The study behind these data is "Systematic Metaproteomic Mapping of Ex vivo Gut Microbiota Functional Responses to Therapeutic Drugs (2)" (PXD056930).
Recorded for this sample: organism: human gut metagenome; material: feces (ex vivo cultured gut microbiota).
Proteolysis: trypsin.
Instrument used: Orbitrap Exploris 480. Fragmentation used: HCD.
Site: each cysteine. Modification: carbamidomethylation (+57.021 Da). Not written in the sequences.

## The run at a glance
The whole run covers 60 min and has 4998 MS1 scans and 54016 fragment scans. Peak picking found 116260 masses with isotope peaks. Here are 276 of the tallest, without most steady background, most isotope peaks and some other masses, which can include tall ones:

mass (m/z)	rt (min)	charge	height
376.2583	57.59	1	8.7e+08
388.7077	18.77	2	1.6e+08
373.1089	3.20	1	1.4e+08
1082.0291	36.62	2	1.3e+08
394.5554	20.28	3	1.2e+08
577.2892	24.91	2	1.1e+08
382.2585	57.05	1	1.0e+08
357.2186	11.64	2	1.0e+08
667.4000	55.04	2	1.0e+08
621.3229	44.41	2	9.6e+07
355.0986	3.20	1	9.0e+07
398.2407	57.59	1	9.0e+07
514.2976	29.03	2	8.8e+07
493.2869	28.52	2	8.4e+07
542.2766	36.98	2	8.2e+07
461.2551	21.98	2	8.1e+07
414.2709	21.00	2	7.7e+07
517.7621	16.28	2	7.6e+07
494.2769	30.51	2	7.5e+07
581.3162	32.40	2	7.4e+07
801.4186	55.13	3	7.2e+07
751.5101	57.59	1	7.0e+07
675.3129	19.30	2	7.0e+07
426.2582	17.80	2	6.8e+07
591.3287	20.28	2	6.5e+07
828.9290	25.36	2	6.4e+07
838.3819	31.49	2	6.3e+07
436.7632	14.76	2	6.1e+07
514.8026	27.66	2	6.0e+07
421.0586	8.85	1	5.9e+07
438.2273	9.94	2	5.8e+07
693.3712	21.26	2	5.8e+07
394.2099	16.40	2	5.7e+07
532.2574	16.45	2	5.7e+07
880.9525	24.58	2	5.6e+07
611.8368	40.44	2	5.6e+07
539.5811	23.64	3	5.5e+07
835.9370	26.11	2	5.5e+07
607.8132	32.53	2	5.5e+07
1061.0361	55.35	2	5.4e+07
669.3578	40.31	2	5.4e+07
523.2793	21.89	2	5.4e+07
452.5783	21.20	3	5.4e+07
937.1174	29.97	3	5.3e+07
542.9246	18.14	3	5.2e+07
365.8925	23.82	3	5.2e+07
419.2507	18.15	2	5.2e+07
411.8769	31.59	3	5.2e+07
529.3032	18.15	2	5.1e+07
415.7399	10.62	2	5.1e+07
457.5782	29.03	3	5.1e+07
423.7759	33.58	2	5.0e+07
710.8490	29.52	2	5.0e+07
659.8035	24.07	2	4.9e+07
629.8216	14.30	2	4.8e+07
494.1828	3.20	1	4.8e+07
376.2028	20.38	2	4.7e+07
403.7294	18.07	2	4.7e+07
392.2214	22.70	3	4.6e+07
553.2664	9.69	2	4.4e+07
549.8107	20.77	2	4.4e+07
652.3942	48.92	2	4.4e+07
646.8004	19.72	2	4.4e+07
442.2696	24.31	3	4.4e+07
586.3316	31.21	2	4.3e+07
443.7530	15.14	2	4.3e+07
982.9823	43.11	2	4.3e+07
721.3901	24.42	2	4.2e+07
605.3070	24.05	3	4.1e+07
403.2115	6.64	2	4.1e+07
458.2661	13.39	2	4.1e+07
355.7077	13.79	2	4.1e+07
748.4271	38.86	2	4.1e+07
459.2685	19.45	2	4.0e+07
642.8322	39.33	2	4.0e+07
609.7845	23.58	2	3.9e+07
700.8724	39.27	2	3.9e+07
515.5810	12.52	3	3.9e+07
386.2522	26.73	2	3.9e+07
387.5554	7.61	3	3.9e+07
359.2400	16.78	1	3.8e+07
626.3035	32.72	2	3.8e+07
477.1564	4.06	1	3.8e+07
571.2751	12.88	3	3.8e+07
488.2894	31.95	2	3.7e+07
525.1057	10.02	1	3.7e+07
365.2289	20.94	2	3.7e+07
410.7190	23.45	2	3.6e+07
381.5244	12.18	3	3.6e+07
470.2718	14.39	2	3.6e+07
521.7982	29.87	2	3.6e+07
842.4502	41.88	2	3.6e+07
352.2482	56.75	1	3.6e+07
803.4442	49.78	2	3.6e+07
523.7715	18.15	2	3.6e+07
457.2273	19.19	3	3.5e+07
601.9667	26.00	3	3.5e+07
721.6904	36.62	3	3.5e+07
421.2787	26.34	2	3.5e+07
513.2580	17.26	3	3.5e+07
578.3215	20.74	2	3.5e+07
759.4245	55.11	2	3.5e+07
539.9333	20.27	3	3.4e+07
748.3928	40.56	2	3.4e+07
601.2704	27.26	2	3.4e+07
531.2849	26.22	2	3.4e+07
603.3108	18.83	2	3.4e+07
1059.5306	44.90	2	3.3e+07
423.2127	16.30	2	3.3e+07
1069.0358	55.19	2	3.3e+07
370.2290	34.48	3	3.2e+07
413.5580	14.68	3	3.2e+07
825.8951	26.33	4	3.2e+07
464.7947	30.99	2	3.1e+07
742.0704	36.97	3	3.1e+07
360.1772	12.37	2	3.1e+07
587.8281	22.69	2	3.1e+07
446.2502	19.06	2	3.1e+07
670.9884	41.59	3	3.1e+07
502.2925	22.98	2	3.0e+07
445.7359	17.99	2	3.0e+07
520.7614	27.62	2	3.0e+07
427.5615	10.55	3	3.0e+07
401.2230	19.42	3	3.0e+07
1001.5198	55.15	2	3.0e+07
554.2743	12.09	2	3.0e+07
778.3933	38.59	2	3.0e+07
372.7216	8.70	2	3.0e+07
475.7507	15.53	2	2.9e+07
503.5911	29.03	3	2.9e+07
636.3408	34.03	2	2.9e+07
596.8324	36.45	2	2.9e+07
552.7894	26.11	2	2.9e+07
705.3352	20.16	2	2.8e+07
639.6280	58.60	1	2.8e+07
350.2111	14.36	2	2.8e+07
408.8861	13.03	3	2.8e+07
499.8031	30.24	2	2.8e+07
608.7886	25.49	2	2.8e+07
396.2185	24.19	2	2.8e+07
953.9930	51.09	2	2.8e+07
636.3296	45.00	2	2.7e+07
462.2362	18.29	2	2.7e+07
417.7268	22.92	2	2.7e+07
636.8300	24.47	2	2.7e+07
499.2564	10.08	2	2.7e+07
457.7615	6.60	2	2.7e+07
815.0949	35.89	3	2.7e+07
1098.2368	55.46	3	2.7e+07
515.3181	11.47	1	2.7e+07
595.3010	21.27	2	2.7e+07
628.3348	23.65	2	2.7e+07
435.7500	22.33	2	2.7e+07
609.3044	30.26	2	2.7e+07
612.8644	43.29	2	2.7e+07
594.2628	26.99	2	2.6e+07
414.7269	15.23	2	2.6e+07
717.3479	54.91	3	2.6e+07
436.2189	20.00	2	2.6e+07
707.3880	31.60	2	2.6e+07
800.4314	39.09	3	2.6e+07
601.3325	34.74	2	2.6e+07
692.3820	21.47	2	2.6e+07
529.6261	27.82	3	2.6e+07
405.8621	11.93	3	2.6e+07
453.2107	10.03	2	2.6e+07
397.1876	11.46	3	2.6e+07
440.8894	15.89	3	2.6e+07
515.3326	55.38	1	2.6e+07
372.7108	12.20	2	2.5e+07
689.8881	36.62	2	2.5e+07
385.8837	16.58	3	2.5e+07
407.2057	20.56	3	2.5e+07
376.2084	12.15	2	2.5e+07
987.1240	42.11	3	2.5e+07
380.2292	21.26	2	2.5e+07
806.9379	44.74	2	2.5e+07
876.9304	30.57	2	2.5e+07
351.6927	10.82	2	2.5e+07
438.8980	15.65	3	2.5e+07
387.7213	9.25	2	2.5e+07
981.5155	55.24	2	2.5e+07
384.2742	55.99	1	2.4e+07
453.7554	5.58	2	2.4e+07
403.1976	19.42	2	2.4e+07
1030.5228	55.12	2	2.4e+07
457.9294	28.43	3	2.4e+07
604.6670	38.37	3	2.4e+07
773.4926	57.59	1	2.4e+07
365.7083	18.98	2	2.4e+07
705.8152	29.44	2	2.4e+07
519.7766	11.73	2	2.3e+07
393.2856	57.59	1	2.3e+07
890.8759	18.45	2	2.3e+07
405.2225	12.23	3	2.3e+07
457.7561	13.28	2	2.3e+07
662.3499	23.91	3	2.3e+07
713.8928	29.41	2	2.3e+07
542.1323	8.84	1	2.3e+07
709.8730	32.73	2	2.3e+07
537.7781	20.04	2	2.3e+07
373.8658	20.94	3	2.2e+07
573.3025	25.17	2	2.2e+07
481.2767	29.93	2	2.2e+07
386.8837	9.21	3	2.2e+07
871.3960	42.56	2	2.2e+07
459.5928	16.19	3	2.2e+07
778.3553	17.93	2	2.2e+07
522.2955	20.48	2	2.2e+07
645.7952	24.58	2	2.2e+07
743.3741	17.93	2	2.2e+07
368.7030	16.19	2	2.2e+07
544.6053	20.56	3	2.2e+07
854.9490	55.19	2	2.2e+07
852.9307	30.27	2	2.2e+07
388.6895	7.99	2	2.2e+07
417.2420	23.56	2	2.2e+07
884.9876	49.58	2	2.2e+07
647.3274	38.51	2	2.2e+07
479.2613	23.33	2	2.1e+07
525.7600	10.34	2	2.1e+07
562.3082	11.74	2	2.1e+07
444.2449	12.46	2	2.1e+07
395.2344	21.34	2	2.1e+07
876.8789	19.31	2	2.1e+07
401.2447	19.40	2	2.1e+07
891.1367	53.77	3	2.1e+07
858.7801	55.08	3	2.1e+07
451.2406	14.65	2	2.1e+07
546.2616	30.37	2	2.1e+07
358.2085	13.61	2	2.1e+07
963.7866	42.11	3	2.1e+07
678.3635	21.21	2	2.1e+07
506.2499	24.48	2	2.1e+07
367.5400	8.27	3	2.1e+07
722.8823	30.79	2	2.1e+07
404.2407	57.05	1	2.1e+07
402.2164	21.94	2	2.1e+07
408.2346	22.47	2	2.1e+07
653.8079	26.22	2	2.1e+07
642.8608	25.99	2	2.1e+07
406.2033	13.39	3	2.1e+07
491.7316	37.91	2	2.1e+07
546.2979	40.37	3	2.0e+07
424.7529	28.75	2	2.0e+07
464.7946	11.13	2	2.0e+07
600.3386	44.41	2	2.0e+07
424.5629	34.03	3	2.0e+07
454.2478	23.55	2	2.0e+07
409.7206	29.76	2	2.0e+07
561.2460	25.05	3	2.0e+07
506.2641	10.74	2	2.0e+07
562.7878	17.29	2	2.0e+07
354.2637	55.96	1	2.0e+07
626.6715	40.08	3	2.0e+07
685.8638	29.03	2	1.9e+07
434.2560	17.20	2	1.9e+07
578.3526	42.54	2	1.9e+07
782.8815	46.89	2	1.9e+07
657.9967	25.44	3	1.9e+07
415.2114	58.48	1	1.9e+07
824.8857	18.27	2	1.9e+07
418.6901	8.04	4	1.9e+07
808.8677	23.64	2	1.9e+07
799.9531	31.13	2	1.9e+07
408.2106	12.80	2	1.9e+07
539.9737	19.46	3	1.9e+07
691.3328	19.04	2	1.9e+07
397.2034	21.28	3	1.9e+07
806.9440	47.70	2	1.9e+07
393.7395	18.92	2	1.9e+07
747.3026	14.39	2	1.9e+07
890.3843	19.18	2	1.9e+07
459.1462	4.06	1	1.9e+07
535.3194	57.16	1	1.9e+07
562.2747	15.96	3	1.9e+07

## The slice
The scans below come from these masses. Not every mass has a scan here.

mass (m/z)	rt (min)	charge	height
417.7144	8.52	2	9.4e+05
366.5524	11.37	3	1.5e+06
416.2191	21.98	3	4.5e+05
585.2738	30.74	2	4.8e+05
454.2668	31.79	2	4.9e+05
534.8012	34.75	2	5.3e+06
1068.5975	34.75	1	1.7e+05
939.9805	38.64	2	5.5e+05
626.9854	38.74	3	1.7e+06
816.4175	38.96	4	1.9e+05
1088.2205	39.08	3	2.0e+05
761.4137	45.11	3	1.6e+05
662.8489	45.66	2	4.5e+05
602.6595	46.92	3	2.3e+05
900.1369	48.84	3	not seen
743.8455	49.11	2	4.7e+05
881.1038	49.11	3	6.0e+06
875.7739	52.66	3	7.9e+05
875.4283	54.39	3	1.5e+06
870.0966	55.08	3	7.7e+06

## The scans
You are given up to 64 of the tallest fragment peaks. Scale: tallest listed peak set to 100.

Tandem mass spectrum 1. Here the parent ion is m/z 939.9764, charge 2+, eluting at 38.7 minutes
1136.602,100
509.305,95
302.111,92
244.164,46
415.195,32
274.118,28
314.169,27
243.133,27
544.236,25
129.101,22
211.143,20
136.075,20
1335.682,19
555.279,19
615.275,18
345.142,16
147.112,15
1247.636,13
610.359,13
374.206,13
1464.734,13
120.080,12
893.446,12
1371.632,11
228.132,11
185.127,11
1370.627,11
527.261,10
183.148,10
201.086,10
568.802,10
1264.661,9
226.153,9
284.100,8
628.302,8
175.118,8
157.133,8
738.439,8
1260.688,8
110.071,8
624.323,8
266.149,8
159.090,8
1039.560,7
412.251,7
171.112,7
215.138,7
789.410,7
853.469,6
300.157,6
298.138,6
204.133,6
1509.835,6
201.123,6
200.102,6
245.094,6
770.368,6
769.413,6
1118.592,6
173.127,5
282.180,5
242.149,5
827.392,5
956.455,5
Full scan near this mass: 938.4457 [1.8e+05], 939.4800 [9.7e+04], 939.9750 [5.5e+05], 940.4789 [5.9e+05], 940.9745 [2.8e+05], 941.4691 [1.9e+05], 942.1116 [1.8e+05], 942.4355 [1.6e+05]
Labelled peaks:
147.112: y1+
244.164: y2+
412.251: y4+
509.305: y5+
610.359: y6+
738.439: y7+
853.469: y8+
1039.560: y9+
1136.602: y10+
568.802: y10++
1264.661: y11+
1335.682: y12+
1464.734: y13+
789.410: y14++
302.111: b2+
415.195: b3+
544.236: b4+
615.275: b5+
1370.627: b11+
129.101: y1-H2O+
226.153: y2-H2O+
1118.592: y10-H2O+
1247.636: y11-NH3+
624.323: y11-NH3++
284.100: b2-H2O+
274.118: a2+
200.102: internal AQ
201.086: internal EA
215.138: internal LE-CO
243.133: internal LE
266.149: internal PPA
314.169: internal LEA
527.261: internal PWDK
628.302: internal PWDKT
159.090: immonium W
1371.632: b11+ iso1
Top candidate: DWLEAQPWDKTPPAPK - 99%

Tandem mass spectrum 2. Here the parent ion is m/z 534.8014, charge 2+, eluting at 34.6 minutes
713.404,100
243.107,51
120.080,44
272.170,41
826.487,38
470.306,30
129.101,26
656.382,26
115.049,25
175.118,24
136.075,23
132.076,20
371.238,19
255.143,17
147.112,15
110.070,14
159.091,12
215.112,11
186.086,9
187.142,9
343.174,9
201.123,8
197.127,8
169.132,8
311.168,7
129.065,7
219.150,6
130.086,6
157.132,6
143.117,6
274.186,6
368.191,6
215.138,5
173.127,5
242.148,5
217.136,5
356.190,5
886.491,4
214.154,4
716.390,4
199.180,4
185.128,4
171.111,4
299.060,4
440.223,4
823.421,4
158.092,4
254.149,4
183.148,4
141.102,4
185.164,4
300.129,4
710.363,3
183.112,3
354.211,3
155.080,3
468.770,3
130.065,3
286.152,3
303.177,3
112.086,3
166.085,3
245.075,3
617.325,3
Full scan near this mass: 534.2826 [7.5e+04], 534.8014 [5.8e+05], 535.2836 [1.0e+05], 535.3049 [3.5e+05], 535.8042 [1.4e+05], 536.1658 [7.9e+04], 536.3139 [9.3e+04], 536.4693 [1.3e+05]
Labelled peaks:
175.118: y1+
272.170: y2+
371.238: y3+
470.306: y4+
656.382: y5+
713.404: y6+
826.487: y7+
115.049: b2+
243.107: b3+
356.190: b4+
158.092: y1-NH3+
255.143: y2-NH3+
354.211: y3-NH3+
215.112: a3+
143.117: internal LG-CO
169.132: internal VP-CO
171.111: internal LG
186.086: internal GQ
197.127: internal VP
214.154: internal QL-CO
242.148: internal QL
286.152: internal WV
343.174: internal GWV
112.086: immonium R-NH3
159.091: immonium W
Top candidate: GGQLGWVVPR - 99%

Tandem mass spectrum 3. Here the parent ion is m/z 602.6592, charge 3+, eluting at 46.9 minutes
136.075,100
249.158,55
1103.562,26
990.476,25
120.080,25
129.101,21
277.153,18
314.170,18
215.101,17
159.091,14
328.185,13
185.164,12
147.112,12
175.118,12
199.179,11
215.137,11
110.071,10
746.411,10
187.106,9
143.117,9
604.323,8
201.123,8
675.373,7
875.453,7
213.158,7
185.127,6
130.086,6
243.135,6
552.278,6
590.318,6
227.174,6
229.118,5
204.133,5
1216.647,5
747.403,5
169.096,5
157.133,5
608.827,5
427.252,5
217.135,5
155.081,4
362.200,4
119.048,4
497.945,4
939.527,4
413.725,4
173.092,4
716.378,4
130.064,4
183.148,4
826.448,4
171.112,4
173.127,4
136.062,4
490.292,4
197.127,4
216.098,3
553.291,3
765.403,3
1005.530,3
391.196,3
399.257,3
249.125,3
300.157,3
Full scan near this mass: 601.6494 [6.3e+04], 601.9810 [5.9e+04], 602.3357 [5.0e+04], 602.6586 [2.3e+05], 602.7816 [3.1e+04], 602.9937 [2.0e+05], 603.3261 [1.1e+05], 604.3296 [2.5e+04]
Labelled peaks:
147.112: y1+
204.133: y2+
362.200: y4+
490.292: y5+
675.373: y7+
746.411: y8+
875.453: y9+
990.476: y10+
1103.562: y11+
552.278: y11++
1216.647: y12+
608.827: y12++
765.403: y15++
277.153: b2+
590.318: b5+
129.101: y1-H2O+
130.086: y1-NH3+
187.106: y2-NH3+
173.092: y4-NH3++
249.158: a2+
185.164: internal LV-CO
199.179: internal IL-CO
201.123: internal LD-CO
213.158: internal LV
215.101: internal VD
216.098: internal GTG
227.174: internal IL
229.118: internal LD
314.170: internal VDV
328.185: internal LVD
427.252: internal LVDV
136.075: immonium Y
Top candidate: YLVDVILDEAANKGTGK - 99%

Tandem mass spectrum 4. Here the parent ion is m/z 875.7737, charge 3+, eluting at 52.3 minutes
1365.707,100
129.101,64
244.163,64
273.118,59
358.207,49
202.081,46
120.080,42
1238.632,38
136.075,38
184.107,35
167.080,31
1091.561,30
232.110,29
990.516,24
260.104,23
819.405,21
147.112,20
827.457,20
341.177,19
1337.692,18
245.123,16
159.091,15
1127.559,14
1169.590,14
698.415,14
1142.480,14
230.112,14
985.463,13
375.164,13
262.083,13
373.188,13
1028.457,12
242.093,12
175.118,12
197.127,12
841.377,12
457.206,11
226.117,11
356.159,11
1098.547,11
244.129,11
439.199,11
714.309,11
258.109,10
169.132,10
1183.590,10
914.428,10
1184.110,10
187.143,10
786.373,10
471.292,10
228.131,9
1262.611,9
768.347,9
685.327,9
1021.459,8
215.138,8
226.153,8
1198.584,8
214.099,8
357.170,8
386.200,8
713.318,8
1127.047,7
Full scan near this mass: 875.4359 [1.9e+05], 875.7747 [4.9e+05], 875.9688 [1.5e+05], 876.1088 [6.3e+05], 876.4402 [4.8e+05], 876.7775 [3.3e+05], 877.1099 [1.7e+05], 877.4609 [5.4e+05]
Labelled peaks:
147.112: y1+
244.163: y2+
358.207: y3+
471.292: y4+
698.415: y6+
827.457: y7+
990.516: y8+
1091.561: y9+
1238.632: y10+
1337.692: y11+
1127.047: y18++
1183.590: y19++
260.104: b2+
373.188: b3+
1021.459: b16++
129.101: y1-H2O+
226.153: y2-H2O+
341.177: y3-NH3+
242.093: b2-H2O+
356.159: b3-NH3+
457.206: b4-NH3+
713.318: b6-H2O+
714.309: b6-NH3+
841.377: b7-H2O+
1028.457: b8-NH3+
1142.480: b9-H2O+
685.327: b11-H2O++
232.110: a2+
187.143: internal LT-CO
197.127: internal LT-H2O
215.138: internal LT
228.131: internal NL
230.112: internal TQ
244.129: internal DK
258.109: internal QE
120.080: immonium F
136.075: immonium Y
159.091: immonium W
Top candidate: QMLTQEQWDKVFTYENLINPK - 99%

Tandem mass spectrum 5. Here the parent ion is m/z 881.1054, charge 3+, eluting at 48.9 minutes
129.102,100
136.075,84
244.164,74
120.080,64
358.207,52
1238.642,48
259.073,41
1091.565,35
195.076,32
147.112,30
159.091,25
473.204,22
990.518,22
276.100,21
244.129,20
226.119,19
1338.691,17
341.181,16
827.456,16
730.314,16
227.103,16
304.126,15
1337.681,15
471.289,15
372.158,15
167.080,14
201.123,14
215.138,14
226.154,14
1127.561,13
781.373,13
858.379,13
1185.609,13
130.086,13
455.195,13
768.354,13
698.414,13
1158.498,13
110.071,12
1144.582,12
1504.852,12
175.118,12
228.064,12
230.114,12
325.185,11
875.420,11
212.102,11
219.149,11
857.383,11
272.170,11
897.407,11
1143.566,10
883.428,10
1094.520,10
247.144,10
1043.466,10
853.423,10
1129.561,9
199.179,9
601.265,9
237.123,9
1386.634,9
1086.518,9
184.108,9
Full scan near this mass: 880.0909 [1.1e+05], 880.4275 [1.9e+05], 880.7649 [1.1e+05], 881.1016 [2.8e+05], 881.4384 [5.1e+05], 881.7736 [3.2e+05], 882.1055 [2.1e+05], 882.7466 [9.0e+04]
Against scan 4, this peptide measures about 16.00 Da heavier. Recurring here: that scan's y2+, y3+, y4+, y6+, y7+, y8+, y9+ and y10+. Shifted by that mass: scan 4's b2+ to 276.100.
Labelled peaks:
147.112: y1+
244.164: y2+
358.207: y3+
471.289: y4+
698.414: y6+
827.456: y7+
990.518: y8+
1091.565: y9+
1238.642: y10+
276.100: b2+
129.102: y1-H2O+
130.086: y1-NH3+
226.154: y2-H2O+
341.181: y3-NH3+
212.102: b2-CH4SO+
259.073: b2-NH3+
325.185: b3-CH4SO+
372.158: b3-NH3+
473.204: b4-NH3+
601.265: b5-NH3+
857.383: b7-H2O+
1043.466: b8-H2O+
1386.634: b11-NH3+
875.420: p-NH3+++
215.138: internal LT
219.149: internal VF-CO
230.114: internal TQ
244.129: internal DK
247.144: internal VF
120.080: immonium F
136.075: immonium Y
159.091: immonium W
Top candidate: QM[Oxidation]LTQEQWDKVFTYENLINPK - 99%

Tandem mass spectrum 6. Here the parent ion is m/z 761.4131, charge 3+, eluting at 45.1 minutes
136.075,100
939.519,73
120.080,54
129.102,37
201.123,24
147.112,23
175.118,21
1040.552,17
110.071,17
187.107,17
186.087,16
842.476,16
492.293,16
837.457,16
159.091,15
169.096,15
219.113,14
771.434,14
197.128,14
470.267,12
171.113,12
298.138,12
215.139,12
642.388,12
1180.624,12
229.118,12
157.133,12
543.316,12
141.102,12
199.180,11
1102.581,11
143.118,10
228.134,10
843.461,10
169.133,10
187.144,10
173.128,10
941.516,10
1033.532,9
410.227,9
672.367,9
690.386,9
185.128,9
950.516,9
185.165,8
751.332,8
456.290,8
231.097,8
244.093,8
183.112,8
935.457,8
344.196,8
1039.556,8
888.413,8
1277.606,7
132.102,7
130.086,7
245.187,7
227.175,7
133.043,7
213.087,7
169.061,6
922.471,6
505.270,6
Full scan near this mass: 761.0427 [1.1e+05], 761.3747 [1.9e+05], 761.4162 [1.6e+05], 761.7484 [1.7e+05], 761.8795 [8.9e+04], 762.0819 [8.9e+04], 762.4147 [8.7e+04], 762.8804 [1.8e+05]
Labelled peaks:
175.118: y1+
456.290: y4+
543.316: y5+
642.388: y6+
771.434: y7+
842.476: y8+
939.519: y9+
470.267: y9++
1102.581: y10+
492.293: b4+
690.386: b6+
837.457: b7+
1180.624: b10+
672.367: b6-H2O+
410.227: b7-H2O++
141.102: internal PA-CO
157.133: internal LA-CO
169.096: internal PA
185.128: internal LA
187.107: internal VS
187.144: internal IT-CO
197.128: internal IT-H2O
199.180: internal LI-CO
201.123: internal EV-CO
213.087: internal TE-H2O
215.139: internal IT
227.175: internal LI
229.118: internal EV
231.097: internal TE
298.138: internal PAE
110.071: immonium H
120.080: immonium F
136.075: immonium Y
Top candidate: HLIQPTFITEYPAEVSPLAR - 99%

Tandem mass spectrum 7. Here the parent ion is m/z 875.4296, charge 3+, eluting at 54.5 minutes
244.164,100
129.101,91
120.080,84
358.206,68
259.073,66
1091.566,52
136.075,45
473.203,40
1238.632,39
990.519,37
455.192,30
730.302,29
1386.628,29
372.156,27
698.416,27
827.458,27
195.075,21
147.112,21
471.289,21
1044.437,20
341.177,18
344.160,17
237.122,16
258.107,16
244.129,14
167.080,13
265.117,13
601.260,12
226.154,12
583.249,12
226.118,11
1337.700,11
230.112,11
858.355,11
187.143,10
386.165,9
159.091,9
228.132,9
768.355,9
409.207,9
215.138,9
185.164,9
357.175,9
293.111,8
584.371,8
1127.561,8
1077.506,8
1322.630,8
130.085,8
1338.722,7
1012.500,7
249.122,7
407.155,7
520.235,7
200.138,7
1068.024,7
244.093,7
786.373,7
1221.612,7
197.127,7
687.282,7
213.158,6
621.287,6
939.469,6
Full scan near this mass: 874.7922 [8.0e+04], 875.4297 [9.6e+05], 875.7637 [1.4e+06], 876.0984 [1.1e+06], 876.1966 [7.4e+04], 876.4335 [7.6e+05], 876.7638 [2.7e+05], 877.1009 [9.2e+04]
Relative to scan 5, this peptide measures about 17.03 Da lighter. The peaks in common include scan 5's y2+, y3+, y4+, y6+, y7+, y8+, y9+ and y10+. Shifted by that mass: scan 5's b2+ to 259.073.
Labelled peaks:
147.112: y1+
244.164: y2+
358.206: y3+
471.289: y4+
584.371: y5+
698.416: y6+
827.458: y7+
990.519: y8+
1091.566: y9+
1238.632: y10+
1337.700: y11+
1012.500: y16++
259.073: b2+
372.156: b3+
473.203: b4+
601.260: b5+
730.302: b6+
858.355: b7+
1044.437: b8+
1386.628: b11+
129.101: y1-H2O+
130.085: y1-NH3+
226.154: y2-H2O+
341.177: y3-NH3+
1221.612: y10-NH3+
939.469: y15-NH3++
1068.024: y17-NH3++
195.075: b2-CH4SO+
409.207: b4-CH4SO+
455.192: b4-H2O+
583.249: b5-H2O+
1322.630: b11-CH4SO+
344.160: a3+
187.143: internal LT-CO
197.127: internal LT-H2O
200.138: internal NL-CO
215.138: internal LT
228.132: internal NL
230.112: internal TQ
237.122: internal TY-CO
244.093: internal EN
244.129: internal DK
249.122: internal FT
258.107: internal QE
265.117: internal TY
293.111: internal YE
357.175: internal ENL
386.165: internal QEQ
407.155: internal YEN
520.235: internal YENL
120.080: immonium F
136.075: immonium Y
159.091: immonium W
Top candidate: [Gln->pyro-Glu]-QM[Oxidation]LTQEQWDKVFTYENLINPK - 99%

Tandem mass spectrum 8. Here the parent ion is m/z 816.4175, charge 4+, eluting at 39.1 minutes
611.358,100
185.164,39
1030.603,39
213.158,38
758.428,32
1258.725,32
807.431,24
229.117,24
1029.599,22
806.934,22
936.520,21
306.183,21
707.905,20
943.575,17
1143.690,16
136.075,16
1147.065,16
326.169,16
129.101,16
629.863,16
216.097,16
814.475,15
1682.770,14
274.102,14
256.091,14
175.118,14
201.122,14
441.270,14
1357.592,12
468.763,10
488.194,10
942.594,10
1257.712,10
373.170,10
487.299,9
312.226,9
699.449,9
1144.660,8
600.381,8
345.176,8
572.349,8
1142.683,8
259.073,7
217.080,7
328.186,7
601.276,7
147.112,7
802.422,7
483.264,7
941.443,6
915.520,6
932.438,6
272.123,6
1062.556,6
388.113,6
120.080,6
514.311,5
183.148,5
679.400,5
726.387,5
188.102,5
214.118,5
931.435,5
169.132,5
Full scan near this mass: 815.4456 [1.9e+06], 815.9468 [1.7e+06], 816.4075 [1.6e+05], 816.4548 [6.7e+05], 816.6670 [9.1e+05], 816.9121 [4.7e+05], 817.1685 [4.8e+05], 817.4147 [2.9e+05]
Labelled peaks:
147.112: y1+
514.311: y4+
611.358: y5+
306.183: y5++
726.387: y6+
936.520: y8+
468.763: y8++
1147.065: y20++
213.158: b2+
312.226: b3+
441.270: b4+
129.101: y1-H2O+
185.164: a2+
326.169: internal PVE
328.186: internal VEV
136.075: immonium Y
Top candidate: VIVEVNTSQPVELEGMHDSYVPLDPPNRK - 90%

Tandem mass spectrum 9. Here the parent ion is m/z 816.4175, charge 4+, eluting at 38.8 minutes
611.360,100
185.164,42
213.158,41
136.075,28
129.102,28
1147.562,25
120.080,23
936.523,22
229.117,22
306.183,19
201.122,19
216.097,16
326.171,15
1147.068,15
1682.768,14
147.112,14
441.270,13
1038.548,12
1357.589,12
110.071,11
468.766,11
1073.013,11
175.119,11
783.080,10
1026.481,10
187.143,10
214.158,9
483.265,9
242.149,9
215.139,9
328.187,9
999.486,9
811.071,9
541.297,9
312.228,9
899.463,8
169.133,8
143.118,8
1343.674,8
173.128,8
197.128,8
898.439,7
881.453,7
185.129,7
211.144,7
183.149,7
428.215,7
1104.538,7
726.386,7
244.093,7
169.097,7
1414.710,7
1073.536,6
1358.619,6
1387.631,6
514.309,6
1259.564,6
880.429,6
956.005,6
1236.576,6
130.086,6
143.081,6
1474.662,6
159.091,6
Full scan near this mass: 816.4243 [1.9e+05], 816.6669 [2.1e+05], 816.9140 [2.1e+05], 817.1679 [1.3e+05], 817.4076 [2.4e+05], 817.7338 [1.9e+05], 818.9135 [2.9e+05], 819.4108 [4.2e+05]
Same precursor as scan 8 and at about the same time. Recurring here: scan 8's y1+, y4+, y5+, y5++, y6+, y8+, y8++ and y20++.
Labelled peaks:
147.112: y1+
514.309: y4+
611.360: y5+
306.183: y5++
726.386: y6+
936.523: y8+
468.766: y8++
1147.068: y20++
213.158: b2+
312.228: b3+
441.270: b4+
129.102: y1-H2O+
130.086: y1-NH3+
185.164: a2+
169.133: internal PV-CO
183.149: internal PL-CO
197.128: internal PV
201.122: internal VE-CO
211.144: internal PL
216.097: internal NT
229.117: internal VE
326.171: internal PVE
328.187: internal VEV
110.071: immonium H
136.075: immonium Y
1147.562: y20++ iso1
Top candidate: VIVEVNTSQPVELEGMHDSYVPLDPPNRK - 90%

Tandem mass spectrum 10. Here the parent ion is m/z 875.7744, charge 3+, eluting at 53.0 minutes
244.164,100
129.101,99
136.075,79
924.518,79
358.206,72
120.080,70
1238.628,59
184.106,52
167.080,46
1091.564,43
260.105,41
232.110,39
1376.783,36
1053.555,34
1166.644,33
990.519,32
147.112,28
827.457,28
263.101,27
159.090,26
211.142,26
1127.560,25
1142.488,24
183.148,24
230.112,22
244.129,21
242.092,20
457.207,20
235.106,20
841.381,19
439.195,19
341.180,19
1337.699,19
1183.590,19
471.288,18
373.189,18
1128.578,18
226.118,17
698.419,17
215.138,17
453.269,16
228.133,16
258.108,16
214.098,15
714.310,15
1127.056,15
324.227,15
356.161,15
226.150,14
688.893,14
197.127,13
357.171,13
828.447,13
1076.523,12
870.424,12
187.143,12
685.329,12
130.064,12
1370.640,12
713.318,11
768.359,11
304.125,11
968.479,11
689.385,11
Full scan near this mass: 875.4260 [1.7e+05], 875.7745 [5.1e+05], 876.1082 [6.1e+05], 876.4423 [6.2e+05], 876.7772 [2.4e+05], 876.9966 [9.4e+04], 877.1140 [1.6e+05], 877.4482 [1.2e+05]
The same precursor as scan 4. Recurring here: that scan's y6+, y7+, y8+, y9+, y10+, y11+, y18++ and y19++.
Labelled peaks:
147.112: y1+
244.164: y2+
358.206: y3+
471.288: y4+
698.419: y6+
827.457: y7+
990.519: y8+
1091.564: y9+
1238.628: y10+
1337.699: y11+
1076.523: y17++
1127.056: y18++
1183.590: y19++
260.105: b2+
373.189: b3+
129.101: y1-H2O+
341.180: y3-NH3+
242.092: b2-H2O+
356.161: b3-NH3+
457.207: b4-NH3+
713.318: b6-H2O+
714.310: b6-NH3+
841.381: b7-H2O+
1142.488: b9-H2O+
1370.640: b11-NH3+
685.329: b11-H2O++
232.110: a2+
187.143: internal LT-CO
197.127: internal LT-H2O
215.138: internal LT
228.133: internal NL
230.112: internal TQ
244.129: internal DK
258.108: internal QE
120.080: immonium F
136.075: immonium Y
159.090: immonium W
1127.560: y18++ iso1
Top candidate: QMLTQEQWDKVFTYENLINPK - 99%

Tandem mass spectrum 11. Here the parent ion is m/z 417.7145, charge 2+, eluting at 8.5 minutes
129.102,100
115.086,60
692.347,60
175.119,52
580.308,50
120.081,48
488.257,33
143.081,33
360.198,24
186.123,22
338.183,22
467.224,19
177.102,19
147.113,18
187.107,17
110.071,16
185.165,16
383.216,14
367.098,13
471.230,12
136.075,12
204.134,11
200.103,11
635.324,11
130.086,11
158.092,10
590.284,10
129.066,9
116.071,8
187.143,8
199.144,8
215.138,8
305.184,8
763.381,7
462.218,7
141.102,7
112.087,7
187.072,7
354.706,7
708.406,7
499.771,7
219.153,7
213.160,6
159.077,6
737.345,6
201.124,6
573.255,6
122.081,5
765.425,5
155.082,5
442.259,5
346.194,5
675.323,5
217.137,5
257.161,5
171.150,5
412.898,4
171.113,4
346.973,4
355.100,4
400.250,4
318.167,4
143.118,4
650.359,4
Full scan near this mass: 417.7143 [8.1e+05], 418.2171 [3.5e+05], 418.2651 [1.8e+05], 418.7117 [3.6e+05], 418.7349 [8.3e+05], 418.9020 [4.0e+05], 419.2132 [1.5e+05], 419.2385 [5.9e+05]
Labelled peaks:
175.119: y1+
360.198: y3+
488.257: y4+
635.324: y5+
318.167: y5++
692.347: y6+
763.381: y7+
143.081: b2+
200.103: b3+
158.092: y1-NH3+
471.230: y4-NH3+
675.323: y6-NH3+
115.086: a2+
112.087: immonium R-NH3
120.081: immonium F
Top candidate: AAGFQGQR - 99%

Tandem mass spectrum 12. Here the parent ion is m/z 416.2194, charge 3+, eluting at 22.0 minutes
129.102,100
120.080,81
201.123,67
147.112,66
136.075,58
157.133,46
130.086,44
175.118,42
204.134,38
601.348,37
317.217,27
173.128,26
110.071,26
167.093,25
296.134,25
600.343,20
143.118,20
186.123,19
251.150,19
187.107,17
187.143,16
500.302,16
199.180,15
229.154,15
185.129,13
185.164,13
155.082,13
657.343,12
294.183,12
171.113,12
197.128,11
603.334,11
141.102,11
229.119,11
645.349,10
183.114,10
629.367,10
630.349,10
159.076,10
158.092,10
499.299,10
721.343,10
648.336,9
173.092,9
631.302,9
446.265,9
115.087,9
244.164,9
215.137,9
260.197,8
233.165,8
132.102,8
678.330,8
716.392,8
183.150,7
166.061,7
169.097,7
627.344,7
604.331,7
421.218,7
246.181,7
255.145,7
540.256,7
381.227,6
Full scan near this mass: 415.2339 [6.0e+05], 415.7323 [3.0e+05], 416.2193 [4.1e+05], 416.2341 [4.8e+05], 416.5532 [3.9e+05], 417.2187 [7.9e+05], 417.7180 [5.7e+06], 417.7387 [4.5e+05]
Labelled peaks:
147.112: y1+
204.134: y2+
317.217: y3+
645.349: y6+
251.150: b2+
129.102: y1-H2O+
130.086: y1-NH3+
186.123: y2-H2O+
187.107: y2-NH3+
627.344: y6-H2O+
421.218: b4-H2O+
110.071: immonium H
136.075: immonium Y
Top candidate: IHTSYDNVLGK - 99%

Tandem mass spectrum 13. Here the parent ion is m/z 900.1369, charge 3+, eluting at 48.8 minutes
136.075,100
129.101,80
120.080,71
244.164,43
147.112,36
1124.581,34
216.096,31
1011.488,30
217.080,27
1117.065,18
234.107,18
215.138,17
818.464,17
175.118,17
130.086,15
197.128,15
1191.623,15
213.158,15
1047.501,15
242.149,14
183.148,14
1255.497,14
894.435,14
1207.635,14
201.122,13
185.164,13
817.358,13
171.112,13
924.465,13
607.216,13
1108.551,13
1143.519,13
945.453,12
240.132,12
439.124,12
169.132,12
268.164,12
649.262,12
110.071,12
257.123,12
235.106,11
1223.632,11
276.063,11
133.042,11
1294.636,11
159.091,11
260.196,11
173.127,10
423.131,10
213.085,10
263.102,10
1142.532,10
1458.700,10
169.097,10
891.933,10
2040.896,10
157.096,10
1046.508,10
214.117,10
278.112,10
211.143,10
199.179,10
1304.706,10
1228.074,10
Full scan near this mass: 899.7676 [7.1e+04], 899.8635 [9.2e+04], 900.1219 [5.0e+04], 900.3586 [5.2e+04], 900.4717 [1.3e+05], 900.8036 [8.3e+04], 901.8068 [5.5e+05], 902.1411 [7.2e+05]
Labelled peaks:
147.112: y1+
260.196: y2+
924.465: y8+
1011.488: y9+
1124.581: y10+
1223.632: y11+
945.453: b8+
1046.508: b9+
129.101: y1-H2O+
130.086: y1-NH3+
240.132: b2-H2O+
1458.700: b14-NH3+
894.435: p-NH3+++
216.096: internal TGG
136.075: immonium Y
Top candidate: KEM[Oxidation]LQDIATLTGGTVISSDLGYELK - 90%

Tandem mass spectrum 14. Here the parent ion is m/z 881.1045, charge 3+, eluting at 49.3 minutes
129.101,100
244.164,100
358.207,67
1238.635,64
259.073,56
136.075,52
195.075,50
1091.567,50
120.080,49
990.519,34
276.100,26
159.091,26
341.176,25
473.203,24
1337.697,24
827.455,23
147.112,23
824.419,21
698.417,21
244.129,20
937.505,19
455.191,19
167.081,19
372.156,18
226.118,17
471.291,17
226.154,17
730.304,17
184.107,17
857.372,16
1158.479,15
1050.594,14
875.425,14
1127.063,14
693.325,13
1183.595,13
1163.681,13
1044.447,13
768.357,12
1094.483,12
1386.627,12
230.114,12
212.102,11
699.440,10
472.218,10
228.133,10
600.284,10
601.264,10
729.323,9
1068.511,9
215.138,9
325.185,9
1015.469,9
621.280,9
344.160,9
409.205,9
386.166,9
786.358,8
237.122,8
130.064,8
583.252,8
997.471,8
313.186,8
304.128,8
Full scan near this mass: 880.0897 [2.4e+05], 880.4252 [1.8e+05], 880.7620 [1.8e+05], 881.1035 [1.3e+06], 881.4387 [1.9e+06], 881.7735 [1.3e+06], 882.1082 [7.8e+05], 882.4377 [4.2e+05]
The same precursor as scan 5 and at about the same time. Recurring here: that scan's y2+, y3+, y4+, y6+, y7+, y8+, y9+ and y10+.
Labelled peaks:
147.112: y1+
244.164: y2+
358.207: y3+
471.291: y4+
698.417: y6+
827.455: y7+
990.519: y8+
1091.567: y9+
1238.635: y10+
1337.697: y11+
1127.063: y18++
1183.595: y19++
276.100: b2+
129.101: y1-H2O+
226.154: y2-H2O+
341.176: y3-NH3+
212.102: b2-CH4SO+
259.073: b2-NH3+
325.185: b3-CH4SO+
372.156: b3-NH3+
472.218: b4-H2O+
473.203: b4-NH3+
600.284: b5-H2O+
601.264: b5-NH3+
729.323: b6-H2O+
730.304: b6-NH3+
857.372: b7-H2O+
997.471: b8-CH4SO+
1044.447: b8-NH3+
1158.479: b9-H2O+
1386.627: b11-NH3+
693.325: b11-H2O++
875.425: p-NH3+++
215.138: internal LT
228.133: internal NL
230.114: internal TQ
244.129: internal DK
386.166: internal QEQ
120.080: immonium F
136.075: immonium Y
159.091: immonium W
Top candidate: QM[Oxidation]LTQEQWDKVFTYENLINPK - 99%

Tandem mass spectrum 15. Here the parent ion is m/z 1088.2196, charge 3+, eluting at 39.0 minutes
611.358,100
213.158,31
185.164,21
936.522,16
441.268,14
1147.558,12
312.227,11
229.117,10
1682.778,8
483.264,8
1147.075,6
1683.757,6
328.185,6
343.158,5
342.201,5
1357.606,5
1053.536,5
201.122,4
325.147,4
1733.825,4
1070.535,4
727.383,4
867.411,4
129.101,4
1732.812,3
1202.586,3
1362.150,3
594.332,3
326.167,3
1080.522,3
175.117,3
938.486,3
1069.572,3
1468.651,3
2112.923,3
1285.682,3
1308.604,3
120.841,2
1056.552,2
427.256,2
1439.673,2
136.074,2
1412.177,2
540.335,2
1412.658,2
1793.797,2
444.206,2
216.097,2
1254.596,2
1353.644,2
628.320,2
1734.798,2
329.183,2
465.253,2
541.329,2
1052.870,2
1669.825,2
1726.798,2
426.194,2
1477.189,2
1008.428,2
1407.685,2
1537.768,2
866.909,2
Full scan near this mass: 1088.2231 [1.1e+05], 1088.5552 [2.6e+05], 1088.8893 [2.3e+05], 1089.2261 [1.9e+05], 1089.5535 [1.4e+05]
Same neutral mass as scan 8, at another charge and at about the same time. Recurring here: scan 8's b2+, b3+, b4+, y5+ and y8+.
Labelled peaks:
611.358: y5+
936.522: y8+
1285.682: y11+
1537.768: y13+
1254.596: y22++
1362.150: y24++
213.158: b2+
312.227: b3+
441.268: b4+
540.335: b5+
129.101: y1-H2O+
594.332: y5-NH3+
1202.586: y21-NH3++
1353.644: y24-NH3++
185.164: a2+
201.122: internal VE-CO
216.097: internal NT
229.117: internal VE
325.147: internal EVN-H2O
326.167: internal PVE
328.185: internal VEV
342.201: internal IVE
343.158: internal EVN
444.206: internal EVNT
465.253: internal PPNR
136.074: immonium Y
Top candidate: VIVEVNTSQPVELEGMHDSYVPLDPPNRK - 90%

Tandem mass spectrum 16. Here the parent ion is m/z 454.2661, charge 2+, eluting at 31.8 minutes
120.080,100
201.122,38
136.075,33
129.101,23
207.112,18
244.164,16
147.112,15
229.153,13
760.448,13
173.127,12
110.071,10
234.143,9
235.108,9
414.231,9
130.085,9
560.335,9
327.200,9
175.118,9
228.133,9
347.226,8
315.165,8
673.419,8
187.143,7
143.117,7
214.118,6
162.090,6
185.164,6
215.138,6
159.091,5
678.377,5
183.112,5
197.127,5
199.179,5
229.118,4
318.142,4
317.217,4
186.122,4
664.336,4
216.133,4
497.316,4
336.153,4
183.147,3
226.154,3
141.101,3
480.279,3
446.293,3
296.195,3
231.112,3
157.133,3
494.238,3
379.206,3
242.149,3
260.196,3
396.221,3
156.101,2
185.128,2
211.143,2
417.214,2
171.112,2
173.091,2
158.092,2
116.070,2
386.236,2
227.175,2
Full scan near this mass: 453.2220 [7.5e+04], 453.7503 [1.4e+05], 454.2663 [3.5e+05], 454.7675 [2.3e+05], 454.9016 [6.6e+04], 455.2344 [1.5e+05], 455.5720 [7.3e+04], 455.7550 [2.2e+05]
Labelled peaks:
147.112: y1+
234.143: y2+
347.226: y3+
446.293: y4+
560.335: y5+
673.419: y6+
760.448: y7+
235.108: b2+
129.101: y1-H2O+
130.085: y1-NH3+
216.133: y2-H2O+
215.138: y4-NH3++
207.112: a2+
315.165: internal SIN
327.200: internal INV
414.231: internal SINV
120.080: immonium F
Top candidate: FSINVISK - 98%

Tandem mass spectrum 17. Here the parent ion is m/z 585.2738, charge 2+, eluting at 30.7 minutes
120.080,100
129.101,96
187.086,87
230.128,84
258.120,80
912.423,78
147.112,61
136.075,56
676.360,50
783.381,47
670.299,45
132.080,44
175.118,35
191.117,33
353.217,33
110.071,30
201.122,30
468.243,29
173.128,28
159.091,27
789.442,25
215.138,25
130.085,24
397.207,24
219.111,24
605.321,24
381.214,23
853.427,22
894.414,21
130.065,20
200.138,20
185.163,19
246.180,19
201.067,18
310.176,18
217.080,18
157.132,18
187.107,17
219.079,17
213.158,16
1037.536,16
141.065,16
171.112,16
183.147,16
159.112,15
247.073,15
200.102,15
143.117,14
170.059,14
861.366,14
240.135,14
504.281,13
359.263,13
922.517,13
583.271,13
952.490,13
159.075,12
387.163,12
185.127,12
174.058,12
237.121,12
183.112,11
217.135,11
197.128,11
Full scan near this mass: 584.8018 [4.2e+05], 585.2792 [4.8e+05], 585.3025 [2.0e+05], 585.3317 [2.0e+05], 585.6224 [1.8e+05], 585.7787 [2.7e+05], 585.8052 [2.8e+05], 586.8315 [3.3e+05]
Labelled peaks:
147.112: y1+
310.176: y2+
397.207: y3+
468.243: y4+
583.271: y5+
670.299: y6+
783.381: y7+
912.423: y8+
258.120: b2+
387.163: b3+
129.101: y1-H2O+
130.085: y1-NH3+
894.414: y8-H2O+
230.128: a2+
136.075: immonium Y
159.091: immonium W
Top candidate: AWELSDASYK - 90%

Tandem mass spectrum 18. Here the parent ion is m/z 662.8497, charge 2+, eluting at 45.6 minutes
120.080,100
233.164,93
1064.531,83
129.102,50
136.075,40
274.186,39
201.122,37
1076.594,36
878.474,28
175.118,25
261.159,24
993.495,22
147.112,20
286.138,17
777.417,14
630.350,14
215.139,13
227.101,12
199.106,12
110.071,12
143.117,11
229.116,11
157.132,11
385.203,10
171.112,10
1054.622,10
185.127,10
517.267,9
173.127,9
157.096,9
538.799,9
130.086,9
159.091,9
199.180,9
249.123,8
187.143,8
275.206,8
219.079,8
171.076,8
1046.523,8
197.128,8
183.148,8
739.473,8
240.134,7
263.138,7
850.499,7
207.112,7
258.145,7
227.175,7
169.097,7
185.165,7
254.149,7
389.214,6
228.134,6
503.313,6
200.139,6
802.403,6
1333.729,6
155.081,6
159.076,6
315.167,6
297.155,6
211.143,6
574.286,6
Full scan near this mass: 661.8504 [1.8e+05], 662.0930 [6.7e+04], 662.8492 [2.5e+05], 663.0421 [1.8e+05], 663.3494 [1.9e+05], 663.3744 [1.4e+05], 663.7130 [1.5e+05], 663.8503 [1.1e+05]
Labelled peaks:
175.118: y1+
274.186: y2+
389.214: y3+
517.267: y4+
630.350: y5+
777.417: y6+
878.474: y7+
993.495: y8+
1064.531: y9+
261.159: b2+
1046.523: y9-H2O+
233.164: a2+
157.132: internal IA-CO
185.127: internal IA
249.123: internal TF
120.080: immonium F
Top candidate: FIADTFLQDVR - 99%
Looks chimeric with: VGLDLGVTGVPETFVIDKK (3+), giving y1+ 147.112, b2+ 157.096, y2+ 275.206, b4+ 385.203, y4+ 503.313, y7+ 850.499, y9+ 1076.594, y12+ 1333.729

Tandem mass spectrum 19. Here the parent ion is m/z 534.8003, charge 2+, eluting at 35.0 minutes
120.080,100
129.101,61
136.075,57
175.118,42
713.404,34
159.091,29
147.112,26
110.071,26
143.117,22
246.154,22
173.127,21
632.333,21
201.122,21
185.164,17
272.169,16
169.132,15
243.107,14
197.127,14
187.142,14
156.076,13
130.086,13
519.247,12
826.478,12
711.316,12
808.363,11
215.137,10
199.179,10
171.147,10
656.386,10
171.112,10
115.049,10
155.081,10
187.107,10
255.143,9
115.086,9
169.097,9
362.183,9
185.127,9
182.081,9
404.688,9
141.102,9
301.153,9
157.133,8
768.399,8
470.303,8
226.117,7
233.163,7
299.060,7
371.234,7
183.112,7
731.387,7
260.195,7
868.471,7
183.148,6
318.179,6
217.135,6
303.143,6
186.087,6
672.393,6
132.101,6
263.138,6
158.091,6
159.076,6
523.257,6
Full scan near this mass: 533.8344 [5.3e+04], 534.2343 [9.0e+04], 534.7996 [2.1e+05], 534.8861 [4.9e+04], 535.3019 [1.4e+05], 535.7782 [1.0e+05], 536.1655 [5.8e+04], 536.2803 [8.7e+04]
Same precursor as scan 2 and at about the same time. The peaks in common include scan 2's b3+, y1+, y2+, y3+, y4+, y5+, y6+ and y7+.
Labelled peaks:
175.118: y1+
272.169: y2+
371.234: y3+
470.303: y4+
656.386: y5+
713.404: y6+
826.478: y7+
115.049: b2+
243.107: b3+
158.091: y1-NH3+
255.143: y2-NH3+
159.091: immonium W
Top candidate: GGQLGWVVPR - 99%

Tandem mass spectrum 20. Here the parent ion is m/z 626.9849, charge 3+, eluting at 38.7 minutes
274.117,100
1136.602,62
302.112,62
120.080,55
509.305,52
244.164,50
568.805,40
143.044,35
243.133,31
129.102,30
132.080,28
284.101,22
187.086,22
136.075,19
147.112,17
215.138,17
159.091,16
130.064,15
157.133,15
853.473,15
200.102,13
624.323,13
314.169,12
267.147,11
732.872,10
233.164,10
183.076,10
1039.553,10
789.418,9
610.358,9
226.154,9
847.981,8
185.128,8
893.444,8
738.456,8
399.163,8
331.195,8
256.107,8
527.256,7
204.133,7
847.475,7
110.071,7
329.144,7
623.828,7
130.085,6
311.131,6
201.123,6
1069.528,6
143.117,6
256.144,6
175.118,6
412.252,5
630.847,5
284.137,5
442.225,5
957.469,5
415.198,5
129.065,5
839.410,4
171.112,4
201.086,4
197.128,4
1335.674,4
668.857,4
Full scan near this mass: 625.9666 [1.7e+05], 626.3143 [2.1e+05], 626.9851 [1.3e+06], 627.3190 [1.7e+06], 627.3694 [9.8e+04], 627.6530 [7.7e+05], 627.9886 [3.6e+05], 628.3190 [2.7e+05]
The same neutral mass as scan 1, in a different charge state and at about the same time. Shared peaks include scan 1's y4+, y5+, y6+, y8+, y9+, y10+, y10++ and y14++.
Labelled peaks:
147.112: y1+
244.164: y2+
412.252: y4+
509.305: y5+
610.358: y6+
853.473: y8+
1039.553: y9+
1136.602: y10+
568.805: y10++
732.872: y13++
789.418: y14++
302.112: b2+
415.198: b3+
129.102: y1-H2O+
130.085: y1-NH3+
226.154: y2-H2O+
623.828: y11-H2O++
624.323: y11-NH3++
284.101: b2-H2O+
274.117: a2+
183.076: internal EA-H2O
200.102: internal AQ
201.086: internal EA
215.138: internal LE-CO
243.133: internal LE
256.144: internal PW-CO
284.137: internal PW
311.131: internal EAQ-H2O
314.169: internal LEA
329.144: internal EAQ
399.163: internal PWD
442.225: internal LEAQ
527.256: internal PWDK
159.091: immonium W
Top candidate: DWLEAQPWDKTPPAPK - 99%

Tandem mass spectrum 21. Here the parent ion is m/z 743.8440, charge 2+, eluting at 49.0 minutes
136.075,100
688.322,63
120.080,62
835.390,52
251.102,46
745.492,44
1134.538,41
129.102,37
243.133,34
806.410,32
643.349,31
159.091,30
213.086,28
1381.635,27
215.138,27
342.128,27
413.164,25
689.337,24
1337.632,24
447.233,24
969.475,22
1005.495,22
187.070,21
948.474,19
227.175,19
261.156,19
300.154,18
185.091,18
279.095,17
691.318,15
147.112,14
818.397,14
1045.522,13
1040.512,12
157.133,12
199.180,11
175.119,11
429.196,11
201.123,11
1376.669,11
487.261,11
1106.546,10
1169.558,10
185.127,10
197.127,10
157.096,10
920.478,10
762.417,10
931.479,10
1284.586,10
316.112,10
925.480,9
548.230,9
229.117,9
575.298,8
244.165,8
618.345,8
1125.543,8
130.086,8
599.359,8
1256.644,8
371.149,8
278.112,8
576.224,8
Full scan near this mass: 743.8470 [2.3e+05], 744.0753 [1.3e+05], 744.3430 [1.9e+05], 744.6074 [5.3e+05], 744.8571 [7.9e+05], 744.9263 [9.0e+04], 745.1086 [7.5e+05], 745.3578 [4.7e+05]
Labelled peaks:
147.112: y1+
261.156: y3+
447.233: y4+
818.397: y7+
931.479: y8+
1045.522: y9+
279.095: b2+
129.102: y1-H2O+
130.086: y1-NH3+
251.102: a2+
136.075: immonium Y
159.091: immonium W
Top candidate: DYYNLEEIWGGK - 99%

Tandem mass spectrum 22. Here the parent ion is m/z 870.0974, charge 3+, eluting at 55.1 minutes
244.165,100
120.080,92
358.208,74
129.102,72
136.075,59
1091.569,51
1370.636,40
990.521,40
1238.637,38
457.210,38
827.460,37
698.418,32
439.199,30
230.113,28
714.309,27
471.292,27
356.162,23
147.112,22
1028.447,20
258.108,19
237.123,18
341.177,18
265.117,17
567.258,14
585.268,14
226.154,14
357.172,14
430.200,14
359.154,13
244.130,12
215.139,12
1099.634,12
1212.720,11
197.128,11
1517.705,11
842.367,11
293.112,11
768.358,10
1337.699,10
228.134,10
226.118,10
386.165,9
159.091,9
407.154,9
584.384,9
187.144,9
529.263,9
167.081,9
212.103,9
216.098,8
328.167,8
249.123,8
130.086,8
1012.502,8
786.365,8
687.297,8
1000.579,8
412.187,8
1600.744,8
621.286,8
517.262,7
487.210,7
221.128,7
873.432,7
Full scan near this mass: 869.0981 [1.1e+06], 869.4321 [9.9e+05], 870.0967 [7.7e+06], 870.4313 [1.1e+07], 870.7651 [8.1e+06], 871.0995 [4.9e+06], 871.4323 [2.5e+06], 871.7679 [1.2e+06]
Against scan 7, this peptide measures about 16.00 Da lighter. Shared peaks include that scan's y4+, y6+, y7+, y8+, y9+, y10+, y11+ and y16++. Moved by the same mass: scan 7's b3+ to 356.162, b4+ to 457.210, b5+ to 585.268, b6+ to 714.309, b7+ to 842.367.
Labelled peaks:
147.112: y1+
244.165: y2+
358.208: y3+
471.292: y4+
698.418: y6+
827.460: y7+
990.521: y8+
1091.569: y9+
1238.637: y10+
1337.699: y11+
1012.502: y16++
356.162: b3+
457.210: b4+
585.268: b5+
714.309: b6+
842.367: b7+
1028.447: b8+
1370.636: b11+
1517.705: b12+
129.102: y1-H2O+
130.086: y1-NH3+
226.154: y2-H2O+
341.177: y3-NH3+
439.199: b4-H2O+
567.258: b5-H2O+
1600.744: b13-H2O+
328.167: a3+
187.144: internal LT-CO
197.128: internal LT-H2O
212.103: internal NP
215.139: internal LT
221.128: internal FT-CO
228.134: internal NL
230.113: internal TQ
237.123: internal TY-CO
244.130: internal DK
249.123: internal FT
258.108: internal QE
265.117: internal TY
293.112: internal YE
359.154: internal TQE
386.165: internal QEQ
407.154: internal YEN
412.187: internal FTY
487.210: internal TQEQ
120.080: immonium F
136.075: immonium Y
159.091: immonium W
Top candidate: [Gln->pyro-Glu]-QMLTQEQWDKVFTYENLINPK - 99%

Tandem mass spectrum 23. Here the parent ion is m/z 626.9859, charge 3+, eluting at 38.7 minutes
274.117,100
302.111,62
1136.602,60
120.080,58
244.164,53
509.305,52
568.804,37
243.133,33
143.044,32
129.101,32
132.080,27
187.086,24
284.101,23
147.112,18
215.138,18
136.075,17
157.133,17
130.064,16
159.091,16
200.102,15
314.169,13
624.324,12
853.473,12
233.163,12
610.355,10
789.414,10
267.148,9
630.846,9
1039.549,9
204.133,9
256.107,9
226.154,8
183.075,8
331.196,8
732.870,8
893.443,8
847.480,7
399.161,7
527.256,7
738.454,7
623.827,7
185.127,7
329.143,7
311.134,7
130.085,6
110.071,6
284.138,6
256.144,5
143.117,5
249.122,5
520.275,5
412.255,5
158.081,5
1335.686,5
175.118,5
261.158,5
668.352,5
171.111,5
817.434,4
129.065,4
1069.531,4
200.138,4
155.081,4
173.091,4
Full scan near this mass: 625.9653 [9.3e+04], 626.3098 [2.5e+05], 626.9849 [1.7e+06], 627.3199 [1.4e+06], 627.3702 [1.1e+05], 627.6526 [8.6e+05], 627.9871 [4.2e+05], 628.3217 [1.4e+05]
The same neutral mass as scan 1, in a different charge state and at about the same time. Shared peaks include that scan's y5+, y6+, y8+, y9+, y10+, y10++, y12+ and y14++.
Labelled peaks:
147.112: y1+
244.164: y2+
412.255: y4+
509.305: y5+
610.355: y6+
853.473: y8+
1039.549: y9+
520.275: y9++
1136.602: y10+
568.804: y10++
1335.686: y12+
668.352: y12++
732.870: y13++
789.414: y14++
302.111: b2+
129.101: y1-H2O+
130.085: y1-NH3+
226.154: y2-H2O+
623.827: y11-H2O++
624.324: y11-NH3++
284.101: b2-H2O+
274.117: a2+
200.102: internal AQ
215.138: internal LE-CO
243.133: internal LE
256.144: internal PW-CO
284.138: internal PW
311.134: internal EAQ-H2O
314.169: internal LEA
329.143: internal EAQ
399.161: internal PWD
527.256: internal PWDK
159.091: immonium W
Top candidate: DWLEAQPWDKTPPAPK - 99%

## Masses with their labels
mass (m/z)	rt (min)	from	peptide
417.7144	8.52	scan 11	AAGFQGQR
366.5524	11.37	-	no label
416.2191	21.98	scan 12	IHTSYDNVLGK
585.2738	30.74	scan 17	AWELSDASYK
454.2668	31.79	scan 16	FSINVISK
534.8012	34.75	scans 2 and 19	GGQLGWVVPR
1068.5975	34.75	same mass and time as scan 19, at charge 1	GGQLGWVVPR
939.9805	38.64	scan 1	DWLEAQPWDKTPPAPK
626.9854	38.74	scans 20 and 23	DWLEAQPWDKTPPAPK
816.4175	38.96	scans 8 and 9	VIVEVNTSQPVELEGMHDSYVPLDPPNRK
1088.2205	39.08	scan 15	VIVEVNTSQPVELEGMHDSYVPLDPPNRK
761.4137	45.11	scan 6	HLIQPTFITEYPAEVSPLAR
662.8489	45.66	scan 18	FIADTFLQDVR
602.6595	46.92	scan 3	YLVDVILDEAANKGTGK
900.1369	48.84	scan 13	KEM[Oxidation]LQDIATLTGGTVISSDLGYELK
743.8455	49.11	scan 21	DYYNLEEIWGGK
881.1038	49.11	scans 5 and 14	QM[Oxidation]LTQEQWDKVFTYENLINPK
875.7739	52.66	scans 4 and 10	QMLTQEQWDKVFTYENLINPK
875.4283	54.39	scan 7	[Gln->pyro-Glu]-QM[Oxidation]LTQEQWDKVFTYENLINPK
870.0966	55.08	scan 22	[Gln->pyro-Glu]-QMLTQEQWDKVFTYENLINPK